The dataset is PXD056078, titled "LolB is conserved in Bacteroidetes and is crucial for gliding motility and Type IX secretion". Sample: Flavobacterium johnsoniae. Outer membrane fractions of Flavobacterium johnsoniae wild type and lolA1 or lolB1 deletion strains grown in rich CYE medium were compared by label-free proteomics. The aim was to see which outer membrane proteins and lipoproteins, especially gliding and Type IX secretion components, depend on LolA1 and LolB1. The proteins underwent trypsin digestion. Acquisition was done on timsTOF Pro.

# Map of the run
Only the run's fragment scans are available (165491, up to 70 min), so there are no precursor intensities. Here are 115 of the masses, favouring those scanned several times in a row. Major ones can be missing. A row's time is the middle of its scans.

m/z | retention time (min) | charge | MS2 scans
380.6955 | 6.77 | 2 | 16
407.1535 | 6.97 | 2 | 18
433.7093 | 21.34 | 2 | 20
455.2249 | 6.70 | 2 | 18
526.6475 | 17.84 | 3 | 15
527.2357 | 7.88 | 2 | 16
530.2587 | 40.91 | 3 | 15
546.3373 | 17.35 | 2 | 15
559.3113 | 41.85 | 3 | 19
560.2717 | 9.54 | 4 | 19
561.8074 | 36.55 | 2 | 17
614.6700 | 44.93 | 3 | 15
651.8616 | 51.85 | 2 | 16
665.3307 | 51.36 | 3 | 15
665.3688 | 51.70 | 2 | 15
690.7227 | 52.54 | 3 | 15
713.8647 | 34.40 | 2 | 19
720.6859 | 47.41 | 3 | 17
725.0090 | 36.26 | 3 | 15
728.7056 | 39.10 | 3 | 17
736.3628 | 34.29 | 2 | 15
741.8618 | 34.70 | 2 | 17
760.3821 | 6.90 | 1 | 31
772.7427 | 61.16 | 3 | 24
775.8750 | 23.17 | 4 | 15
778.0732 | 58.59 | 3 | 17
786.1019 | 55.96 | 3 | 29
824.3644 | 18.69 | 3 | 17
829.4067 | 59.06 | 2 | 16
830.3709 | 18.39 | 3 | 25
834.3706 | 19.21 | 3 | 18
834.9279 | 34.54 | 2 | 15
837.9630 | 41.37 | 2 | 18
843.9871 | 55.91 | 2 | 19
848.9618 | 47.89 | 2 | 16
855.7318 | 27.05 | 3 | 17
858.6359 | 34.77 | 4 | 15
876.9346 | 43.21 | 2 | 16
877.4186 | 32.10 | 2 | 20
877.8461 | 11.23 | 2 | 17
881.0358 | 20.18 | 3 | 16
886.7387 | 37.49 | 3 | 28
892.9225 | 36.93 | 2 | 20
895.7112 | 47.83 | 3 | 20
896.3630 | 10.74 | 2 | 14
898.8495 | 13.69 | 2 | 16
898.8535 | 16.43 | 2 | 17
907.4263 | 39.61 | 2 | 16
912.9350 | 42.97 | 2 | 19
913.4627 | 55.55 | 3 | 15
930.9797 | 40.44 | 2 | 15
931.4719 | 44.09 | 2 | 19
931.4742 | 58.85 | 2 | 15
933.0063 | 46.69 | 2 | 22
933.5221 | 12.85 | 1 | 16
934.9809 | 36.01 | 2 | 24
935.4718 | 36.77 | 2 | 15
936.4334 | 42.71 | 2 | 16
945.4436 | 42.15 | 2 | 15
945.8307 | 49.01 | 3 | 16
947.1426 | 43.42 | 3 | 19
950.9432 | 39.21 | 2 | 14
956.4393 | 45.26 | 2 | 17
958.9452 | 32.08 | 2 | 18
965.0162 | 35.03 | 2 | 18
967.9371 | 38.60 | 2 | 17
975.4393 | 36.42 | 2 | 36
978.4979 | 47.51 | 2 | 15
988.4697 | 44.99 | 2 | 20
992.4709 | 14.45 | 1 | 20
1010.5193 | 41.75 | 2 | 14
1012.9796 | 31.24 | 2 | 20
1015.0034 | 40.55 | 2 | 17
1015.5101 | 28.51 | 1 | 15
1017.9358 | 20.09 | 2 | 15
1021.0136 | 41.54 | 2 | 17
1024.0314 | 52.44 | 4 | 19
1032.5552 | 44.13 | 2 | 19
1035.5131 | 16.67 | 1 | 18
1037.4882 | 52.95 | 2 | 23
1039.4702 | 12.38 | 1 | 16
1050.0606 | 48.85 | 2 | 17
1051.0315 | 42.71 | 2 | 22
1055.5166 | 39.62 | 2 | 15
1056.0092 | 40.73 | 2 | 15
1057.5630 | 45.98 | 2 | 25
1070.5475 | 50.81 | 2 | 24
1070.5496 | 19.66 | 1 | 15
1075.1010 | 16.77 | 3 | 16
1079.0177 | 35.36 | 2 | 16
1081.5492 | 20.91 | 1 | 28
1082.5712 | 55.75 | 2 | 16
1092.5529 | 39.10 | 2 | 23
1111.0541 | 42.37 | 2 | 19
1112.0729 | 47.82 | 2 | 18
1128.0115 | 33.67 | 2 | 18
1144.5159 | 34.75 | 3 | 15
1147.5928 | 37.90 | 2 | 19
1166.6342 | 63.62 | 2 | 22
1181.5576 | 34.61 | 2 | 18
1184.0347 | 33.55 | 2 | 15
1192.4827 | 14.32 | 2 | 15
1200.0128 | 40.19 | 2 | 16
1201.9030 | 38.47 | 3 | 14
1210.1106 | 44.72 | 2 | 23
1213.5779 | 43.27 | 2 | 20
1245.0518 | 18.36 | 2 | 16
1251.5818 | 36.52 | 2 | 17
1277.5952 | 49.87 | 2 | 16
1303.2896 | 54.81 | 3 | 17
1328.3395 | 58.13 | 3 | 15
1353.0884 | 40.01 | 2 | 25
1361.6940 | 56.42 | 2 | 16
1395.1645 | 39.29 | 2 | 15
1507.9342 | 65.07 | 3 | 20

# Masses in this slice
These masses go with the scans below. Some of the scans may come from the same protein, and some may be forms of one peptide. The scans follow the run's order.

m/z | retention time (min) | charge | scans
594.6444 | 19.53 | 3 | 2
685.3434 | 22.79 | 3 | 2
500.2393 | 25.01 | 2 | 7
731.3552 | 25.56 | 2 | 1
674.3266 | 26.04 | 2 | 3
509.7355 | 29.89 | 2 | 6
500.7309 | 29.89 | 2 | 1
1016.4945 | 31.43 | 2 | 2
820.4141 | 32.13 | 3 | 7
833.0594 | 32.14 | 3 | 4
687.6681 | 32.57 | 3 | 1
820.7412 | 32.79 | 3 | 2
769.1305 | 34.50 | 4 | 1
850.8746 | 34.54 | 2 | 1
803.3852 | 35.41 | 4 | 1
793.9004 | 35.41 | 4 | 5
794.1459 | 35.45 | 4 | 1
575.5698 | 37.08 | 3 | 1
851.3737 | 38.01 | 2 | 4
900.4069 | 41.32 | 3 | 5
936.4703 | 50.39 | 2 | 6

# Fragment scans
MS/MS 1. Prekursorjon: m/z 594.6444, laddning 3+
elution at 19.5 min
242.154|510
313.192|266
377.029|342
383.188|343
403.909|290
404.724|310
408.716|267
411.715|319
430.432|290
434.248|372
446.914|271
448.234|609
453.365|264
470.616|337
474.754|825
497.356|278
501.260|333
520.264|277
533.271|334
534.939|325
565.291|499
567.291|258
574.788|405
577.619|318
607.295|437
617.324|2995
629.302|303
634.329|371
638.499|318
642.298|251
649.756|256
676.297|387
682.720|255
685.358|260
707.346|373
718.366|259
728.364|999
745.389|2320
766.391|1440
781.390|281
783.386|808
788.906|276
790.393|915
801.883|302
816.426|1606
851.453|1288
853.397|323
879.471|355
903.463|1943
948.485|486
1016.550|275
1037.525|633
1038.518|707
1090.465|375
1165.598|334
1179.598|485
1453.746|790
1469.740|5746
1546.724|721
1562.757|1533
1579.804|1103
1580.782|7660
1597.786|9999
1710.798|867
Fragment ions: {"313.19": "b3", "408.72": "y8++", "474.75": "b9-H2O++", "533.27": "y15+++", "574.79": "b11-NH3++", "617.32": "y6", "634.33": "y12++", "728.36": "y7-NH3", "745.39": "y7", "766.39": "b7", "790.39": "y15-H2O++", "816.43": "y8", "879.47": "b8", "903.46": "y9", "948.49": "b9-H2O", "1016.55": "y10", "1037.53": "b10", "1165.60": "b11", "1469.74": "y14", "1579.80": "y15-H2O", "1580.78": "y15-NH3", "1597.79": "y15"}
Candidate: ALQTTHNLSAQGNLGEK
Probability: 0.99

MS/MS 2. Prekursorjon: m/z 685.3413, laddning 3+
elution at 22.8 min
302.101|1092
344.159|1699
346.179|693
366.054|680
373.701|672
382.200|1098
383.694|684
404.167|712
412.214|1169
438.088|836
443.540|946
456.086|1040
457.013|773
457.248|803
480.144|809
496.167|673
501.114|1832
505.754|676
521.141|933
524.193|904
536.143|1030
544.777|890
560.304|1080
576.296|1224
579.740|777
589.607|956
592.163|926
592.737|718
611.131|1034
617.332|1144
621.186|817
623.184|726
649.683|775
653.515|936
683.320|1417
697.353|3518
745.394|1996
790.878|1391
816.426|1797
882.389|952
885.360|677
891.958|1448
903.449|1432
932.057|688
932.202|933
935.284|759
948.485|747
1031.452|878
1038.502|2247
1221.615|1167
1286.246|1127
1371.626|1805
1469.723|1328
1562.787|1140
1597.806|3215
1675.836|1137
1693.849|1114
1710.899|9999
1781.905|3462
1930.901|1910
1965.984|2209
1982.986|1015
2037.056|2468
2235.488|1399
Relative to scan 1, the neutral mass is about 272.09 Da heavier. The peaks in common include that scan's y6, y7, y8, y9, y14 and y15. Moved by the same mass: that scan's b7 to 1038.50 (b10 here).
Fragment ions: {"344.16": "b4", "457.25": "b5", "560.30": "y5", "576.30": "b11++", "617.33": "y6", "745.39": "y7", "790.88": "y15-NH3++", "816.43": "y8", "903.45": "y9", "948.49": "y18++", "1038.50": "b10", "1221.62": "b12-NH3", "1469.72": "y14", "1597.81": "y15", "1693.85": "y16-NH3", "1710.90": "y16", "1781.91": "y17", "1965.98": "y19-NH3", "1982.99": "y19"}
Candidate: ASNALQTTHNLSAQGNLGEK
Probability: 0.99

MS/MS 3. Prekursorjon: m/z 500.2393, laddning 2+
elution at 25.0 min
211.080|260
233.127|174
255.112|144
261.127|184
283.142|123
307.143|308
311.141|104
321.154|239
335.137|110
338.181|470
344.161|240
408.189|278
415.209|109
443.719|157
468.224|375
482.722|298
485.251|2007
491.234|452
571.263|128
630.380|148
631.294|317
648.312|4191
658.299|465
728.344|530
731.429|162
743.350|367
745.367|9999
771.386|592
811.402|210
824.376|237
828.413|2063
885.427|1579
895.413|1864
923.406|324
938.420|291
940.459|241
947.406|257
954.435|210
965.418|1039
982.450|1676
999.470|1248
Fragment ions: {"255.11": "b3", "283.14": "int. YF-CO", "311.14": "int. YF", "321.15": "y2-NH3", "335.14": "b4-NH3", "338.18": "y2", "344.16": "int. T(-h2o)PY", "408.19": "int. PYF", "468.22": "y3-NH3", "485.25": "y3", "491.23": "prec-H2O++", "631.29": "y4-NH3", "648.31": "y4", "728.34": "y5-NH3", "745.37": "y5", "828.41": "y6", "885.43": "y7", "999.47": "prec"}
Candidate: NGT(-h2o)PYFYR
Probability: 0.90

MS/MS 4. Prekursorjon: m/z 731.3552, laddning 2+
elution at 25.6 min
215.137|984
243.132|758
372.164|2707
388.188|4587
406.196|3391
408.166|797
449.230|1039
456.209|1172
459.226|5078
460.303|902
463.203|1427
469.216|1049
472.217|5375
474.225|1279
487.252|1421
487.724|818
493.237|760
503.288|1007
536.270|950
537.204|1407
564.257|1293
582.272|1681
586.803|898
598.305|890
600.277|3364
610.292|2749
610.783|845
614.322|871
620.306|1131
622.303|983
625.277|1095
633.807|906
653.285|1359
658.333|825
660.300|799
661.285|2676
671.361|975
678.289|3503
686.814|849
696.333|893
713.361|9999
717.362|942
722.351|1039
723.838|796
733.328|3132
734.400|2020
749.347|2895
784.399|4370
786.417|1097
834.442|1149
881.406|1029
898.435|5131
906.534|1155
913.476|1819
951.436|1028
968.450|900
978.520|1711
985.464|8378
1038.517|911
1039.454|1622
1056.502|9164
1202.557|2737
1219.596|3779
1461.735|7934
Fragment ions: {"215.14": "a2", "243.13": "b2", "388.19": "b3-H2O", "406.20": "b3", "459.23": "b4-H2O", "472.22": "y4", "493.24": "y9++", "536.27": "a5", "564.26": "b5", "582.27": "y5-H2O", "600.28": "y5", "610.29": "y11++", "660.30": "b6-H2O", "661.29": "b6-NH3", "696.33": "y6-NH3", "713.36": "y6", "722.35": "prec-H2O++", "749.35": "b7", "784.40": "y7", "881.41": "y8-NH3", "898.44": "y8", "968.45": "y9-NH3", "985.46": "y9", "1038.52": "y10-H2O", "1056.50": "y10", "1202.56": "y11-NH3"}
Candidate: ELYASNALQTTHN
Probability: 0.99

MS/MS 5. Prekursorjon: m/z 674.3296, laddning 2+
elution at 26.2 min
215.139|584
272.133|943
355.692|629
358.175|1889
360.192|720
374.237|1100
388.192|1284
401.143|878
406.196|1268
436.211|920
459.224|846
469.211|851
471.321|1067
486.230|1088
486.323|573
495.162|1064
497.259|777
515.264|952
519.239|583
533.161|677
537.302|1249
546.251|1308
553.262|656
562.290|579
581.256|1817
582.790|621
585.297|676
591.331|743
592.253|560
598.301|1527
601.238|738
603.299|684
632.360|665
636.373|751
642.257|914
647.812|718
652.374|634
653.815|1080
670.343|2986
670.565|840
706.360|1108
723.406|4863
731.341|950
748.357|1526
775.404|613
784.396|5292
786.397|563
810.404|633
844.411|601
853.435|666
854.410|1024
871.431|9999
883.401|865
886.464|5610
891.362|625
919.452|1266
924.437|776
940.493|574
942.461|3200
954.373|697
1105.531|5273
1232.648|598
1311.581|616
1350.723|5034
Against scan 4, this peptide measures about 114.05 Da lighter. Recurring here: scan 4's b3. Shifted by that mass: that scan's y4 to 358.18 (y3 here), y5 to 486.23 (y4 here), y7 to 670.34 (y6 here), y8 to 784.40 (y7 here), y9 to 871.43 (y8 here).
Fragment ions: {"215.14": "a2", "358.18": "y3", "388.19": "b3-H2O", "406.20": "b3", "436.21": "y8++", "459.22": "b4-H2O", "469.21": "y4-NH3", "486.23": "y4", "546.25": "b5-H2O", "553.26": "y10++", "670.34": "y6", "731.34": "b7-H2O", "784.40": "y7", "844.41": "b8-H2O", "854.41": "y8-NH3", "871.43": "y8", "924.44": "y9-H2O", "942.46": "y9", "1105.53": "y10"}
Candidate: ELYASNALQTTH
Probability: 0.99

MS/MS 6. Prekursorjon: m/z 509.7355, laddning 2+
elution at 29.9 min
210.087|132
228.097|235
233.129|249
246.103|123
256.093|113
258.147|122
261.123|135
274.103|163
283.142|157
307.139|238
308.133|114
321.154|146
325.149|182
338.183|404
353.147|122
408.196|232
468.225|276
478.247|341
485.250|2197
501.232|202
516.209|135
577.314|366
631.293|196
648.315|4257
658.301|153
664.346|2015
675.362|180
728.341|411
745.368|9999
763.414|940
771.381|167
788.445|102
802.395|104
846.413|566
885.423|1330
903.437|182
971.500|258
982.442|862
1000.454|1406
Against scan 3, this peptide measures about 18.99 Da heavier. Shared peaks include that scan's y2, y3, y4 and y5. Shifted by that mass: scan 3's b3 to 274.10.
Fragment ions: {"233.13": "int. PY-CO", "256.09": "b3-H2O", "261.12": "int. PY", "274.10": "b3", "321.15": "y2-NH3", "338.18": "y2", "353.15": "b4-H2O", "468.23": "y3-NH3", "485.25": "y3", "516.21": "b5-H2O", "631.29": "y4-NH3", "648.32": "y4", "728.34": "y5-NH3", "745.37": "y5", "846.41": "y6", "885.42": "y7-H2O", "903.44": "y7"}
Candidate: N(deam)GTPYFYR
Probability: 0.99

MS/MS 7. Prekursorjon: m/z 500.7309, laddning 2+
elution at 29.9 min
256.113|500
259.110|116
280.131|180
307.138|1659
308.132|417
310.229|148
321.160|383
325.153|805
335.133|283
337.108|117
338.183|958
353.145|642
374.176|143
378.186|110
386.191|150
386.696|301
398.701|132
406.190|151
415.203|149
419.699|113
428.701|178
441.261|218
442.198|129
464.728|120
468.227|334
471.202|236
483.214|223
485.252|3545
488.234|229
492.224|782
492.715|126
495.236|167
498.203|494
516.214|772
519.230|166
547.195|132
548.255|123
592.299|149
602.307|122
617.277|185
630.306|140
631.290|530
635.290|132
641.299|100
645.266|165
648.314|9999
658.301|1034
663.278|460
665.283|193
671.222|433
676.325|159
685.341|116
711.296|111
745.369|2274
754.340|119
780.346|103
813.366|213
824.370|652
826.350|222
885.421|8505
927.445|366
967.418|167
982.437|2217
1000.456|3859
Relative to scan 3, this peptide measures about 0.98 Da heavier. Recurring here: scan 3's y2, y3, y4 and y5.
Fragment ions: {"321.16": "y2-NH3", "325.15": "a4", "335.13": "b4-H2O", "338.18": "y2", "353.15": "b4", "415.20": "y6-NH3++", "468.23": "y3-NH3", "485.25": "y3", "492.22": "prec-NH3++", "498.20": "b5-H2O", "516.21": "b5", "630.31": "y4-H2O", "631.29": "y4-NH3", "645.27": "b6-H2O", "648.31": "y4", "663.28": "b6", "745.37": "y5", "826.35": "b7", "885.42": "y7-H2O", "1000.46": "prec"}
Candidate: N(-nh3)GTPYFYR
Probability: 0.65

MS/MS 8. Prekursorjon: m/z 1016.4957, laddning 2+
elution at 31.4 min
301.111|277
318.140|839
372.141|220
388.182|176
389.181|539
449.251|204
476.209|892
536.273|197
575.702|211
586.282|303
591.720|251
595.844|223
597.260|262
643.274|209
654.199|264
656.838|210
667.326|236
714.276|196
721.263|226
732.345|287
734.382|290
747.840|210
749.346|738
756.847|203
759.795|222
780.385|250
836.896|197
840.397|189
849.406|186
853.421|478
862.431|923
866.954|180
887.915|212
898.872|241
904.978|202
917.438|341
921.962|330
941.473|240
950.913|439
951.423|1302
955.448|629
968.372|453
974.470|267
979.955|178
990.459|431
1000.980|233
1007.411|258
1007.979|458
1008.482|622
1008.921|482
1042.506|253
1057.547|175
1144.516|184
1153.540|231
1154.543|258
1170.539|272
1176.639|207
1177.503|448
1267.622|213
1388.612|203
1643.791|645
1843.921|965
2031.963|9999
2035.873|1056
Compared with scan 4, this peptide measures about 570.28 Da heavier. Shared peaks include scan 4's b7. Moved by the same mass: scan 4's y4 to 1042.51 (y10 here), y5 to 1170.54 (y11 here).
Fragment ions: {"301.11": "y3-NH3", "318.14": "y3", "388.18": "b3-H2O", "389.18": "y4", "476.21": "y5", "749.35": "b7", "840.40": "y8", "849.41": "b16-NH3++", "862.43": "b8", "921.96": "b17++", "941.47": "b18-H2O++", "1007.98": "prec-NH3++", "1008.48": "prec-NH3++ 13C", "1042.51": "y10", "1153.54": "y11-NH3", "1154.54": "y11-NH3 13C", "1170.54": "y11", "1643.79": "b15", "2031.96": "prec"}
Candidate: ELYASNALQTTHNLSAQGN
Probability: 0.90

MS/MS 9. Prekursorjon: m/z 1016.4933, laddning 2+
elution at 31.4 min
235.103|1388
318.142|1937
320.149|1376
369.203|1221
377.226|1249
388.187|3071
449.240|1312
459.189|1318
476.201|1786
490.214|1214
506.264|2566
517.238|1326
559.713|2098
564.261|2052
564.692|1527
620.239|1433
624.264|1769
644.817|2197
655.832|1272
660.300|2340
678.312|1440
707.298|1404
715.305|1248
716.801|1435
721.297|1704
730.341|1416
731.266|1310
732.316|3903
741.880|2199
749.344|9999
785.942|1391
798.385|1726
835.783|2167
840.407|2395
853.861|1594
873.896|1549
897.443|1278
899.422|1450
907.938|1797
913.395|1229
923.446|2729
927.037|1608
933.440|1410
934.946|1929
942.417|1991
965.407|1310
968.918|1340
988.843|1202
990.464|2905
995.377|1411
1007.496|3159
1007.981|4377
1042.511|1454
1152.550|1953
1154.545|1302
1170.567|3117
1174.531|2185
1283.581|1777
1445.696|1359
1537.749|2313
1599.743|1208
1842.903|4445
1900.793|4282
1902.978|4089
The same precursor as scan 8 and at about the same time. Shared peaks include that scan's b7, y3, y5, y8 and y10.
Fragment ions: {"318.14": "y3", "388.19": "b3-H2O", "459.19": "y5-NH3", "476.20": "y5", "564.26": "b5", "660.30": "b6-H2O", "678.31": "b6", "732.32": "b7-NH3", "749.34": "b7", "840.41": "y8", "923.45": "y9-H2O", "1007.50": "prec-H2O++", "1007.98": "prec-NH3++", "1042.51": "y10", "1152.55": "y11-H2O", "1170.57": "y11", "1537.75": "y15-H2O", "1842.90": "b17"}
Candidate: ELYASNALQTTHNLSAQGN
Probability: 0.99

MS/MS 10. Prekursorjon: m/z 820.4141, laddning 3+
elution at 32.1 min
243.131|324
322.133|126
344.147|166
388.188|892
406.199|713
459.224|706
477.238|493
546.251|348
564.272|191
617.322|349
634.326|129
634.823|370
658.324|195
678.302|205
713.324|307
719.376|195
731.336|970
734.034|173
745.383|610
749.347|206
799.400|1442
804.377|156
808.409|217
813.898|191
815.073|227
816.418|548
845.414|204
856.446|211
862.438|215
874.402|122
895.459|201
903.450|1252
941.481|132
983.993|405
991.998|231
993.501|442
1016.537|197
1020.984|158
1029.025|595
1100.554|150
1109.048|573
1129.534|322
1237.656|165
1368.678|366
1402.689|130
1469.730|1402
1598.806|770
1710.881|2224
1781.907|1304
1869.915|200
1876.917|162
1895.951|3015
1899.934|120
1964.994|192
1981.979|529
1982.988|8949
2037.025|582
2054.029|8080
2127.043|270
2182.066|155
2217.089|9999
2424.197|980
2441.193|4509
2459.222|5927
Compared with scan 2, the neutral mass is about 405.22 Da heavier. The peaks in common include scan 2's y6, y7, y8, y9, y14, y16, y17 and y19.
Fragment ions: {"243.13": "b2", "388.19": "b3-H2O", "406.20": "b3", "459.22": "b4-H2O", "477.24": "b4", "546.25": "b5-H2O", "564.27": "b5", "617.32": "y6", "634.33": "y12++", "678.30": "b6", "731.34": "b7-H2O", "745.38": "y7", "749.35": "b7", "799.40": "y15++", "813.90": "b15-NH3++", "816.42": "y8", "845.41": "b8-NH3", "862.44": "b8", "903.45": "y9", "992.00": "y19++", "1016.54": "y10", "1100.55": "y21-NH3++", "1109.05": "y21++", "1368.68": "y13", "1469.73": "y14", "1710.88": "y16", "1781.91": "y17", "1895.95": "y18", "1899.93": "b18", "1964.99": "y19-H2O", "1982.99": "y19", "2037.03": "y20-NH3", "2054.03": "y20", "2127.04": "b20", "2217.09": "y21", "2459.22": "prec"}
Candidate: ELYASNALQTTHNLSAQGNLGEK
Probability: 0.99

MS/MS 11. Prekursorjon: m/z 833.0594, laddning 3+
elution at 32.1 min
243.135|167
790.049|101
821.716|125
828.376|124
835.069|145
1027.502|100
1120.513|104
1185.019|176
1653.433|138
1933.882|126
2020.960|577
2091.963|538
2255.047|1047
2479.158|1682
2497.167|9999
Fragment ions: {"243.14": "b2", "790.05": "y22+++", "1933.88": "y18", "2020.96": "y19", "2091.96": "y20", "2255.05": "y21", "2497.17": "prec"}
Candidate: ELYASNALQTTHNLSAQGNLGEK and a calcium ion in place of two protons (+37.947 Da), position not fixed by the fragments
Probability: 0.40

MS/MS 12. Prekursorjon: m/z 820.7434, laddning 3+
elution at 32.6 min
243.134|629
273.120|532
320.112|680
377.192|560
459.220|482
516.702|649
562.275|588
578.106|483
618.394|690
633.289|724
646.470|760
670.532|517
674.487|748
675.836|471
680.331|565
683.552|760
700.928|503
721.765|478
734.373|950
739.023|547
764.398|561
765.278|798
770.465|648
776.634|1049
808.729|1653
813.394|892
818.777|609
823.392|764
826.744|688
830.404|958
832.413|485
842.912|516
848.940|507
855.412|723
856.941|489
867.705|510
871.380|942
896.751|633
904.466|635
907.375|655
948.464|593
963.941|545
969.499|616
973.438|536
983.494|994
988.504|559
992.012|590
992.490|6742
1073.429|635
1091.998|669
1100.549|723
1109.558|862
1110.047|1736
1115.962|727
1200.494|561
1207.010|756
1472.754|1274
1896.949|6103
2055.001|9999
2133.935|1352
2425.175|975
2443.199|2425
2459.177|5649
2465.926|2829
Fragment ions: no assignments
Candidate: not identified

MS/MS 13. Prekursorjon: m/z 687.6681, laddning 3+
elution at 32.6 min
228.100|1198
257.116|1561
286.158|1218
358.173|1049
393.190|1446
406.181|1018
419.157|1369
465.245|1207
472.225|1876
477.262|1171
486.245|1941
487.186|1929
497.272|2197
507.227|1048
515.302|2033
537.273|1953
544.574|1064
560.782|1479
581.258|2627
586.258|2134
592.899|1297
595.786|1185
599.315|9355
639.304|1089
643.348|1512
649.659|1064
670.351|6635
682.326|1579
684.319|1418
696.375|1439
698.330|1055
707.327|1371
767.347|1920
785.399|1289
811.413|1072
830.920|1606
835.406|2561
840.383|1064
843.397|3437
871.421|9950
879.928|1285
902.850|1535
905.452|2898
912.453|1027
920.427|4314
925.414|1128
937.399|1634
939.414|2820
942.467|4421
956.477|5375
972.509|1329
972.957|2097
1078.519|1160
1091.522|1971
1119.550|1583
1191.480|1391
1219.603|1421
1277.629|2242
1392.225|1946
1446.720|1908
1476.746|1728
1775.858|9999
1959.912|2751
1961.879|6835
Compared with scan 5, this peptide measures about 713.34 Da heavier. The peaks in common include that scan's y3, y6, y8 and y9. Shifted by that mass: scan 5's b3 to 1119.55 (b9 here).
Fragment ions: {"286.16": "b2", "358.17": "y3", "472.23": "b4", "586.26": "b5", "595.79": "b10++", "599.32": "y5", "639.30": "b11++", "670.35": "y6", "830.92": "y15++", "843.40": "b7", "871.42": "y8", "879.93": "y16-NH3++", "942.47": "y9", "956.48": "b8", "972.96": "y17-NH3++", "1119.55": "b9", "1277.63": "b11", "1775.86": "y16"}
Candidate: VWDANKELYASNALQTTH
Probability: 0.99

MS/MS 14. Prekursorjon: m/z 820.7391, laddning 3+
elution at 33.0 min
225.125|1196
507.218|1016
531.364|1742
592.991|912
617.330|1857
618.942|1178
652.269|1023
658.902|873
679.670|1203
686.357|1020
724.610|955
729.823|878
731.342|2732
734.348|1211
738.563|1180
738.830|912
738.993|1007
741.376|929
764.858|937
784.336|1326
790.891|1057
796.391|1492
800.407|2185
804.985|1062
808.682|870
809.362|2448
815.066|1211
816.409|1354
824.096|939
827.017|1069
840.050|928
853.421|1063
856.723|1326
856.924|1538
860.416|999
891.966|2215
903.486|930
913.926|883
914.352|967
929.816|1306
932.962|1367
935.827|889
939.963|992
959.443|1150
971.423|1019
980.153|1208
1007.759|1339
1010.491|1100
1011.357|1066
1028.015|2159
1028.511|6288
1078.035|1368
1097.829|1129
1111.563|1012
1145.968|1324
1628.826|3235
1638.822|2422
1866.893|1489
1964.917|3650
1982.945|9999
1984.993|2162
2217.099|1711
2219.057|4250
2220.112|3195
Fragment ions: {"225.13": "b2-H2O", "617.33": "y6", "731.34": "b7-H2O", "790.89": "y15-H2O++", "815.07": "prec-NH3+++", "816.41": "y8", "891.97": "y17++", "913.93": "b17-NH3++", "939.96": "y18-H2O++", "1028.02": "y20++"}
Candidate: ELYASNALQTTHN(deam)LSAQGNLGEK
Probability: 0.40
Other candidates: ELYASNALQ(deam)TTHNLSAQGNLGEK (prob. 0.15)

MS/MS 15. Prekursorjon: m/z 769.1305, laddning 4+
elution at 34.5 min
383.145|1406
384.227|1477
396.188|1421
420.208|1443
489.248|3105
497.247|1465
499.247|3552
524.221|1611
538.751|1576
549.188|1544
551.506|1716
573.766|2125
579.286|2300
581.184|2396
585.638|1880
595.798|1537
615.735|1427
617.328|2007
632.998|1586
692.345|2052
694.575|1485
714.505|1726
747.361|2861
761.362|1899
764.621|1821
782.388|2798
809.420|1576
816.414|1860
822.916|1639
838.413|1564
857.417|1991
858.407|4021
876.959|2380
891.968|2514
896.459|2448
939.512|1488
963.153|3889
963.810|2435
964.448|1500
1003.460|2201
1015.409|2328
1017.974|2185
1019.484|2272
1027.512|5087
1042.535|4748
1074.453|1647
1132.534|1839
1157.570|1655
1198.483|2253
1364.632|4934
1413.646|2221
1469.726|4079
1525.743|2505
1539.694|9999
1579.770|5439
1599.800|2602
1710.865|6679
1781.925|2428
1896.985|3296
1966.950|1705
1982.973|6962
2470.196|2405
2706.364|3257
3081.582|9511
Against scan 10, this peptide measures about 614.27 Da heavier. Recurring here: scan 10's y6, y8, y14, y16, y17 and y19. Moved by the same mass: that scan's b2 to 857.42 (b7 here).
Fragment ions: {"420.21": "b7-H2O++", "617.33": "y6", "764.62": "prec-H2O++++", "816.41": "y8", "857.42": "b7", "963.15": "y27+++", "1003.46": "b8-NH3", "1027.51": "y20++", "1469.73": "y14", "1579.77": "y15-H2O", "1710.87": "y16", "1781.93": "y17", "1982.97": "y19"}
Candidate: WDANKELYASNALQTTHNLSAQGNLGEK
Probability: 0.90

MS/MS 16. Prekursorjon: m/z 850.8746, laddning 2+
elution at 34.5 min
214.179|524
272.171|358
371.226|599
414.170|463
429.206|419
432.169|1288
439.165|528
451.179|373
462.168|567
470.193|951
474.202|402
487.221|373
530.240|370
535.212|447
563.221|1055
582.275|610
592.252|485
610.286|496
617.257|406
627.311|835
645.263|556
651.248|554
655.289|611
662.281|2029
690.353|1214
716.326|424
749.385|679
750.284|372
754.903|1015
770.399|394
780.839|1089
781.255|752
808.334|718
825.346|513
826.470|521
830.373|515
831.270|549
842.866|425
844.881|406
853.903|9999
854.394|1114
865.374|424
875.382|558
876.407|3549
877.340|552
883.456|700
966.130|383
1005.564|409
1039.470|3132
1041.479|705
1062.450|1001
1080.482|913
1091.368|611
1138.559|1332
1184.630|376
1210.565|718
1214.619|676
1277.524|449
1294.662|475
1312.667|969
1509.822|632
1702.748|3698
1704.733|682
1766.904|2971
Fragment ions: {"371.23": "y3-H2O", "414.17": "b4-H2O", "432.17": "b4", "462.17": "int. SNEM", "474.20": "int. NEMV", "563.22": "b5", "645.26": "b6-NH3", "662.28": "b6", "690.35": "y5", "808.33": "b7-NH3", "825.35": "b7", "876.41": "y7", "1039.47": "y8", "1138.56": "y9"}
Candidate: TSNEMVYGEDWEIK
Probability: 0.90

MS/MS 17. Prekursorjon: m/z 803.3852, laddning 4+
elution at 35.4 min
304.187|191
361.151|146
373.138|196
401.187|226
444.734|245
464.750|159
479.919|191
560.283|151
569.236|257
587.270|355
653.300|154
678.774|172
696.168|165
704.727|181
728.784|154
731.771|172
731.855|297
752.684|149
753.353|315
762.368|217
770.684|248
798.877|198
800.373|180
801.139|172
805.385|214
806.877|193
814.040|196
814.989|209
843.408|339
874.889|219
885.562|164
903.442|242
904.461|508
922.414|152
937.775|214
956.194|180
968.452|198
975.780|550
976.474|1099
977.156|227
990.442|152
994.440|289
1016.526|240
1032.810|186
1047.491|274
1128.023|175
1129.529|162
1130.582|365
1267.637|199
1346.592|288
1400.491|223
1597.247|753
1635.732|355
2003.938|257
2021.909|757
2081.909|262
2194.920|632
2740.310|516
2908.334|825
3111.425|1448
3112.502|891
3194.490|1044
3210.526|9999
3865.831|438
Fragment ions: no assignments
Candidate: not identified

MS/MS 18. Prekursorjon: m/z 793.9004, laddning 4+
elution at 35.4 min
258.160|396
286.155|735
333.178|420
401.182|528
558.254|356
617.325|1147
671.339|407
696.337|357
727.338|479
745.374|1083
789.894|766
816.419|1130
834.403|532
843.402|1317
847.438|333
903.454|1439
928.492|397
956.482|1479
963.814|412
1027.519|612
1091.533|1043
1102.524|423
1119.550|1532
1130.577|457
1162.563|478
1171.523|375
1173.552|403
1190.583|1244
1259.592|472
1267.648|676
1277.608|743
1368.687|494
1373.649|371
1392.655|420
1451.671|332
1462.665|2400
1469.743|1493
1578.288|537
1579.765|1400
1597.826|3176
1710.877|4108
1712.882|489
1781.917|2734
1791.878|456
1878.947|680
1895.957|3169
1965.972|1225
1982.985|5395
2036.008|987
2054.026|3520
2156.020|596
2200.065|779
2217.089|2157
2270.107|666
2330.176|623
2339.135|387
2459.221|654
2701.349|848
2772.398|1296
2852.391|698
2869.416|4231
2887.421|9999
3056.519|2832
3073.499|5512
Relative to scan 15, the neutral mass is about 99.08 Da heavier. The peaks in common include that scan's y6, y8, y14, y16, y17, y19 and y20++. Moved by the same mass: that scan's b7 to 956.48 (b8 here).
Fragment ions: {"258.16": "a2", "286.16": "b2", "333.18": "y3", "401.18": "b3", "617.33": "y6", "696.34": "b12++", "816.42": "y8", "843.40": "b7", "847.44": "y16-NH3++", "903.45": "y9", "928.49": "a8", "956.48": "b8", "1027.52": "y20++", "1102.52": "b9-NH3", "1119.55": "b9", "1130.58": "y11", "1173.55": "b10-NH3", "1190.58": "b10", "1259.59": "b11-H2O", "1267.65": "y12", "1277.61": "b11", "1368.69": "y13", "1373.65": "b12-H2O", "1469.74": "y14", "1579.77": "y15-H2O", "1710.88": "y16", "1781.92": "y17", "1878.95": "y18-NH3", "1895.96": "y18", "1965.97": "y19-NH3", "1982.99": "y19", "2036.01": "y20-H2O", "2054.03": "y20", "2200.07": "y21-NH3", "2217.09": "y21", "2270.11": "b20", "2330.18": "y22", "2339.14": "b21-H2O", "2459.22": "y23", "2701.35": "y25", "2772.40": "y26", "2869.42": "y27-H2O", "2887.42": "y27", "3073.50": "y28"}
Candidate: VWDANKELYASNALQTTHNLSAQGNLGEK
Probability: 0.99

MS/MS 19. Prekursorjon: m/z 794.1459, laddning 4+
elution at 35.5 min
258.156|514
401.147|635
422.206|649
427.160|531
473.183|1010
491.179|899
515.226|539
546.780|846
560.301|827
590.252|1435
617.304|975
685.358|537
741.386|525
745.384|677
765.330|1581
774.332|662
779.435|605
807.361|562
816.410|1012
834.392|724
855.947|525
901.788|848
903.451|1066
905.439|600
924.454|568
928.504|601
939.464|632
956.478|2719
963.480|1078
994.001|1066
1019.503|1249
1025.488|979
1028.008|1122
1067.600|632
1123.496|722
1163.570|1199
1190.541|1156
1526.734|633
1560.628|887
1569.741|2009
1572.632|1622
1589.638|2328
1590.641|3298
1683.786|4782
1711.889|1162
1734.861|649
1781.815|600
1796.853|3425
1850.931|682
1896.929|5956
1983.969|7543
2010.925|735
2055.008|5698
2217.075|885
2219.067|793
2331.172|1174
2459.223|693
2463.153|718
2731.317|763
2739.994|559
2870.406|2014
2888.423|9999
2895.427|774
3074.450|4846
Compared with scan 18, this peptide measures about 0.98 Da heavier. The peaks in common include scan 18's b8, y8 and y9. Shifted by that mass, divided by the ion's charge: scan 18's y18 to 1896.93, y19 to 1983.97, y20 to 2055.01, y20++ to 1028.01, y22 to 2331.17.
Fragment ions: {"258.16": "a2", "422.21": "b7++", "560.30": "y5", "745.38": "y7", "816.41": "y8", "855.95": "y16++", "903.45": "y9", "939.46": "b8-NH3", "956.48": "b8", "963.48": "y27+++", "1019.50": "y20-NH3++", "1025.49": "y28+++", "1028.01": "y20++", "1896.93": "y18", "1983.97": "y19", "2055.01": "y20", "2331.17": "y22", "2870.41": "y27-H2O", "2888.42": "y27", "3074.45": "y28"}
Candidate: VWDANKELYASN(deam)ALQTTHNLSAQGNLGEK
Probability: 0.70
Other candidates: VWDANKELYASNALQTTHN(deam)LSAQGNLGEK (prob. 0.05); VWDANKELYASNALQTTHNLSAQGNLGEK as its M+1 isotope (prob. 0.05)

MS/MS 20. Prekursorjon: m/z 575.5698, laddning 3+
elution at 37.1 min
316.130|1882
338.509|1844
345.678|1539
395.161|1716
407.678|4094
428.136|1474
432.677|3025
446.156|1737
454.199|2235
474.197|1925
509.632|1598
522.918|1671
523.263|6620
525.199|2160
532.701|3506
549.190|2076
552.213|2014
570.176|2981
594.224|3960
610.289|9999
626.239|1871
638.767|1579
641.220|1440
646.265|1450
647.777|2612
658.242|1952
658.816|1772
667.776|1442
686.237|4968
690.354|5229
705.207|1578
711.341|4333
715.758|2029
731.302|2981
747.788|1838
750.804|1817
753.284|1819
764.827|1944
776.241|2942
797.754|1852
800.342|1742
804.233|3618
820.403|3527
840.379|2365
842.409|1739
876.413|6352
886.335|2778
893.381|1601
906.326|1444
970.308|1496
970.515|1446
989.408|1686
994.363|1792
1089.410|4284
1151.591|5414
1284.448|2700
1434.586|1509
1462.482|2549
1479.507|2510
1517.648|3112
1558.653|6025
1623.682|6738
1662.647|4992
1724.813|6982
Fragment ions: {"345.68": "y5++", "686.24": "b6", "690.35": "y5", "876.41": "y7", "906.33": "b8", "1623.68": "y13"}
Candidate: TSNEMVYGEDWEIK with an aluminium ion in place of three protons (+23.958 Da) (unlocalised)
Probability: 0.30

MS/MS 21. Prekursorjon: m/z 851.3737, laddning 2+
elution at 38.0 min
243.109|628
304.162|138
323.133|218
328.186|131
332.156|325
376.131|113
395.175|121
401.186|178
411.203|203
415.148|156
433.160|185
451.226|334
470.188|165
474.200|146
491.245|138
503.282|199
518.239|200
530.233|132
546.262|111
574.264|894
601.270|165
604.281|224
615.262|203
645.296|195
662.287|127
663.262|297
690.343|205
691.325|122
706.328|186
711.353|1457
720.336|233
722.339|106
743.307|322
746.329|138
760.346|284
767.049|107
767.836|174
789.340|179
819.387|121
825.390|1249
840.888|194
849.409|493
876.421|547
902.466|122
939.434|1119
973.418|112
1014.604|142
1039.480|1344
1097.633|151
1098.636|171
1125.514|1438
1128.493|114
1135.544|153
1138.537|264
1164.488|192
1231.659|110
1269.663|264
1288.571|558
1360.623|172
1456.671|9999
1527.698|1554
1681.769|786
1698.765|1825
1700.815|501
Against scan 16, the neutral mass is about 1.00 Da heavier. Shared peaks include scan 16's y5, y7, y8 and y9. Moved by the same mass: that scan's b4 to 433.16.
Fragment ions: {"415.15": "b4-H2O", "433.16": "b4", "663.26": "b6", "690.34": "y5", "819.39": "y6", "876.42": "y7", "1039.48": "y8", "1138.54": "y9"}
Candidate: TSN(deam)EMVYGEDWEIK
Probability: 0.85

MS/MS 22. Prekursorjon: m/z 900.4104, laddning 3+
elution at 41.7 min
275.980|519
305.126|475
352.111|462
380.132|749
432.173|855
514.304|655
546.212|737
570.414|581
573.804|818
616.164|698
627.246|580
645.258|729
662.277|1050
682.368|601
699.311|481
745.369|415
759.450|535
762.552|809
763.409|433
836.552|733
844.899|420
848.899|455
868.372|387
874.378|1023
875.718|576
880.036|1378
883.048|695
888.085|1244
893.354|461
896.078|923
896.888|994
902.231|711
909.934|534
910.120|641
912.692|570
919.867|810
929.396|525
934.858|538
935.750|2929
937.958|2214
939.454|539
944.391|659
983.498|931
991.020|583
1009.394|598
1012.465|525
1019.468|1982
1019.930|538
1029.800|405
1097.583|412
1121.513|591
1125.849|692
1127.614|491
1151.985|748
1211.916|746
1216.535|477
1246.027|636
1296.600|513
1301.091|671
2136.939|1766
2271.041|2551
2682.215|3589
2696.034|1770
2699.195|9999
Fragment ions: {"432.17": "b4", "645.26": "b6-NH3", "662.28": "b6", "745.37": "y5", "844.90": "y13++", "1019.47": "y16++", "2699.20": "prec"}
Candidate: TSNEMVYGEDWEIKNGTPYFYR
Probability: 0.60

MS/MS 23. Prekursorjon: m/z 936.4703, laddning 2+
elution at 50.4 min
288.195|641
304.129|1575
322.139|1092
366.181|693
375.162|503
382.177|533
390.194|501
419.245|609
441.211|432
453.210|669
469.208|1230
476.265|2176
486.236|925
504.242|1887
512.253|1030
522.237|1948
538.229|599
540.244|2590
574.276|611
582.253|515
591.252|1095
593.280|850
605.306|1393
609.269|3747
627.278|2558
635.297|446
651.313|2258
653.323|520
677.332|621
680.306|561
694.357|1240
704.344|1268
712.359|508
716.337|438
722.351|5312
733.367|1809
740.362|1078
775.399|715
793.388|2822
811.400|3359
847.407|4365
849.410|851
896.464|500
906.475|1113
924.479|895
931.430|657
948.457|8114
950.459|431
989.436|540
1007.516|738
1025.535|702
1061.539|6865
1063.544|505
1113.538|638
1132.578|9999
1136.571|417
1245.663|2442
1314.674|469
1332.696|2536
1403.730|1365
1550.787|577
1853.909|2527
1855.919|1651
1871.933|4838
Fragment ions: {"304.13": "b3-H2O", "322.14": "b3", "366.18": "int. FFA", "382.18": "int. SFF", "419.25": "y3", "441.21": "a4", "453.21": "int. SFFA", "469.21": "b4", "476.27": "y4", "512.25": "a5", "522.24": "b5-H2O", "540.24": "b5", "605.31": "y5", "609.27": "b6-H2O", "627.28": "b6", "716.34": "y6-NH3", "722.35": "b7-H2O", "733.37": "y6", "740.36": "b7", "793.39": "b8-H2O", "811.40": "b8", "847.41": "y7", "906.48": "b9-H2O", "924.48": "b9", "931.43": "y8-NH3", "948.46": "y8", "1007.52": "b10-H2O", "1025.54": "b10", "1061.54": "y9", "1132.58": "y10", "1245.66": "y11", "1314.67": "y12-H2O", "1332.70": "y12", "1403.73": "y13", "1550.79": "y14", "1871.93": "prec"}
Candidate: SSFFASIALTNQEGMLR
Probability: 0.99

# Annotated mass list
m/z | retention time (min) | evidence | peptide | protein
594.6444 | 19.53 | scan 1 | ALQTTHNLSAQGNLGEK | SusC-like TonB-dependent receptor (A5FAF5)
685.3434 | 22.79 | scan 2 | ASNALQTTHNLSAQGNLGEK | SusC-like TonB-dependent receptor (A5FAF5)
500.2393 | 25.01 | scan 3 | NGT(-h2o)PYFYR | SusC-like TonB-dependent receptor (A5FAF5)
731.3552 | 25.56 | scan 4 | ELYASNALQTTHN | SusC-like TonB-dependent receptor (A5FAF5)
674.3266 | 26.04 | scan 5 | ELYASNALQTTH | SusC-like TonB-dependent receptor (A5FAF5)
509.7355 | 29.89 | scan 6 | N(deam)GTPYFYR | SusC-like TonB-dependent receptor (A5FAF5)
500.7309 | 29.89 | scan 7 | N(-nh3)GTPYFYR (uncertain) | SusC-like TonB-dependent receptor (A5FAF5), if the peptide is right
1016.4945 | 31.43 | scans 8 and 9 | ELYASNALQTTHNLSAQGN | SusC-like TonB-dependent receptor (A5FAF5)
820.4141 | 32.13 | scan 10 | ELYASNALQTTHNLSAQGNLGEK | SusC-like TonB-dependent receptor (A5FAF5)
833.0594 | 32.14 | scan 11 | ELYASNALQTTHNLSAQGNLGEK + a calcium ion in place of two protons (+37.947 Da) (site open) (only a guess) | SusC-like TonB-dependent receptor (A5FAF5), if the peptide is right
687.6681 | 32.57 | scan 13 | VWDANKELYASNALQTTH | SusC-like TonB-dependent receptor (A5FAF5)
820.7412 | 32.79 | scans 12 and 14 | ELYASNALQTTHN(deam)LSAQGNLGEK (only a guess) | SusC-like TonB-dependent receptor (A5FAF5), if the peptide is right
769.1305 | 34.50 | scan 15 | WDANKELYASNALQTTHNLSAQGNLGEK | SusC-like TonB-dependent receptor (A5FAF5)
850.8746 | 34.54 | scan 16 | TSNEMVYGEDWEIK | SusC-like TonB-dependent receptor (A5FAF5)
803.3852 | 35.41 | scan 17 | unassigned | -
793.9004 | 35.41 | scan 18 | VWDANKELYASNALQTTHNLSAQGNLGEK | SusC-like TonB-dependent receptor (A5FAF5)
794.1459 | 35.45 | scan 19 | VWDANKELYASN(deam)ALQTTHNLSAQGNLGEK (uncertain) | SusC-like TonB-dependent receptor (A5FAF5), if the peptide is right
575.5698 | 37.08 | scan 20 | TSNEMVYGEDWEIK, carrying an aluminium ion in place of three protons (+23.958 Da) at an undetermined site (only a guess) | SusC-like TonB-dependent receptor (A5FAF5), if the peptide is right
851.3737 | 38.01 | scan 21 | TSN(deam)EMVYGEDWEIK | SusC-like TonB-dependent receptor (A5FAF5)
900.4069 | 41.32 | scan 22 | TSNEMVYGEDWEIKNGTPYFYR (uncertain) | SusC-like TonB-dependent receptor (A5FAF5), if the peptide is right
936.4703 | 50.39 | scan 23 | SSFFASIALTNQEGMLR | SusC-like TonB-dependent receptor (A5FAF5)

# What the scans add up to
- Scans 1, 2, 3, 4, 5, 6, 8, 9, 10, 13, 15, 16, 18, 21 and 23: 12 peptides of SusC-like TonB-dependent receptor (Fjoh_4814, A5FAF5). These scans cover residues 301-368 of its 1095 residues. Scans 7, 11, 14, 19, 20 and 22 may belong here too.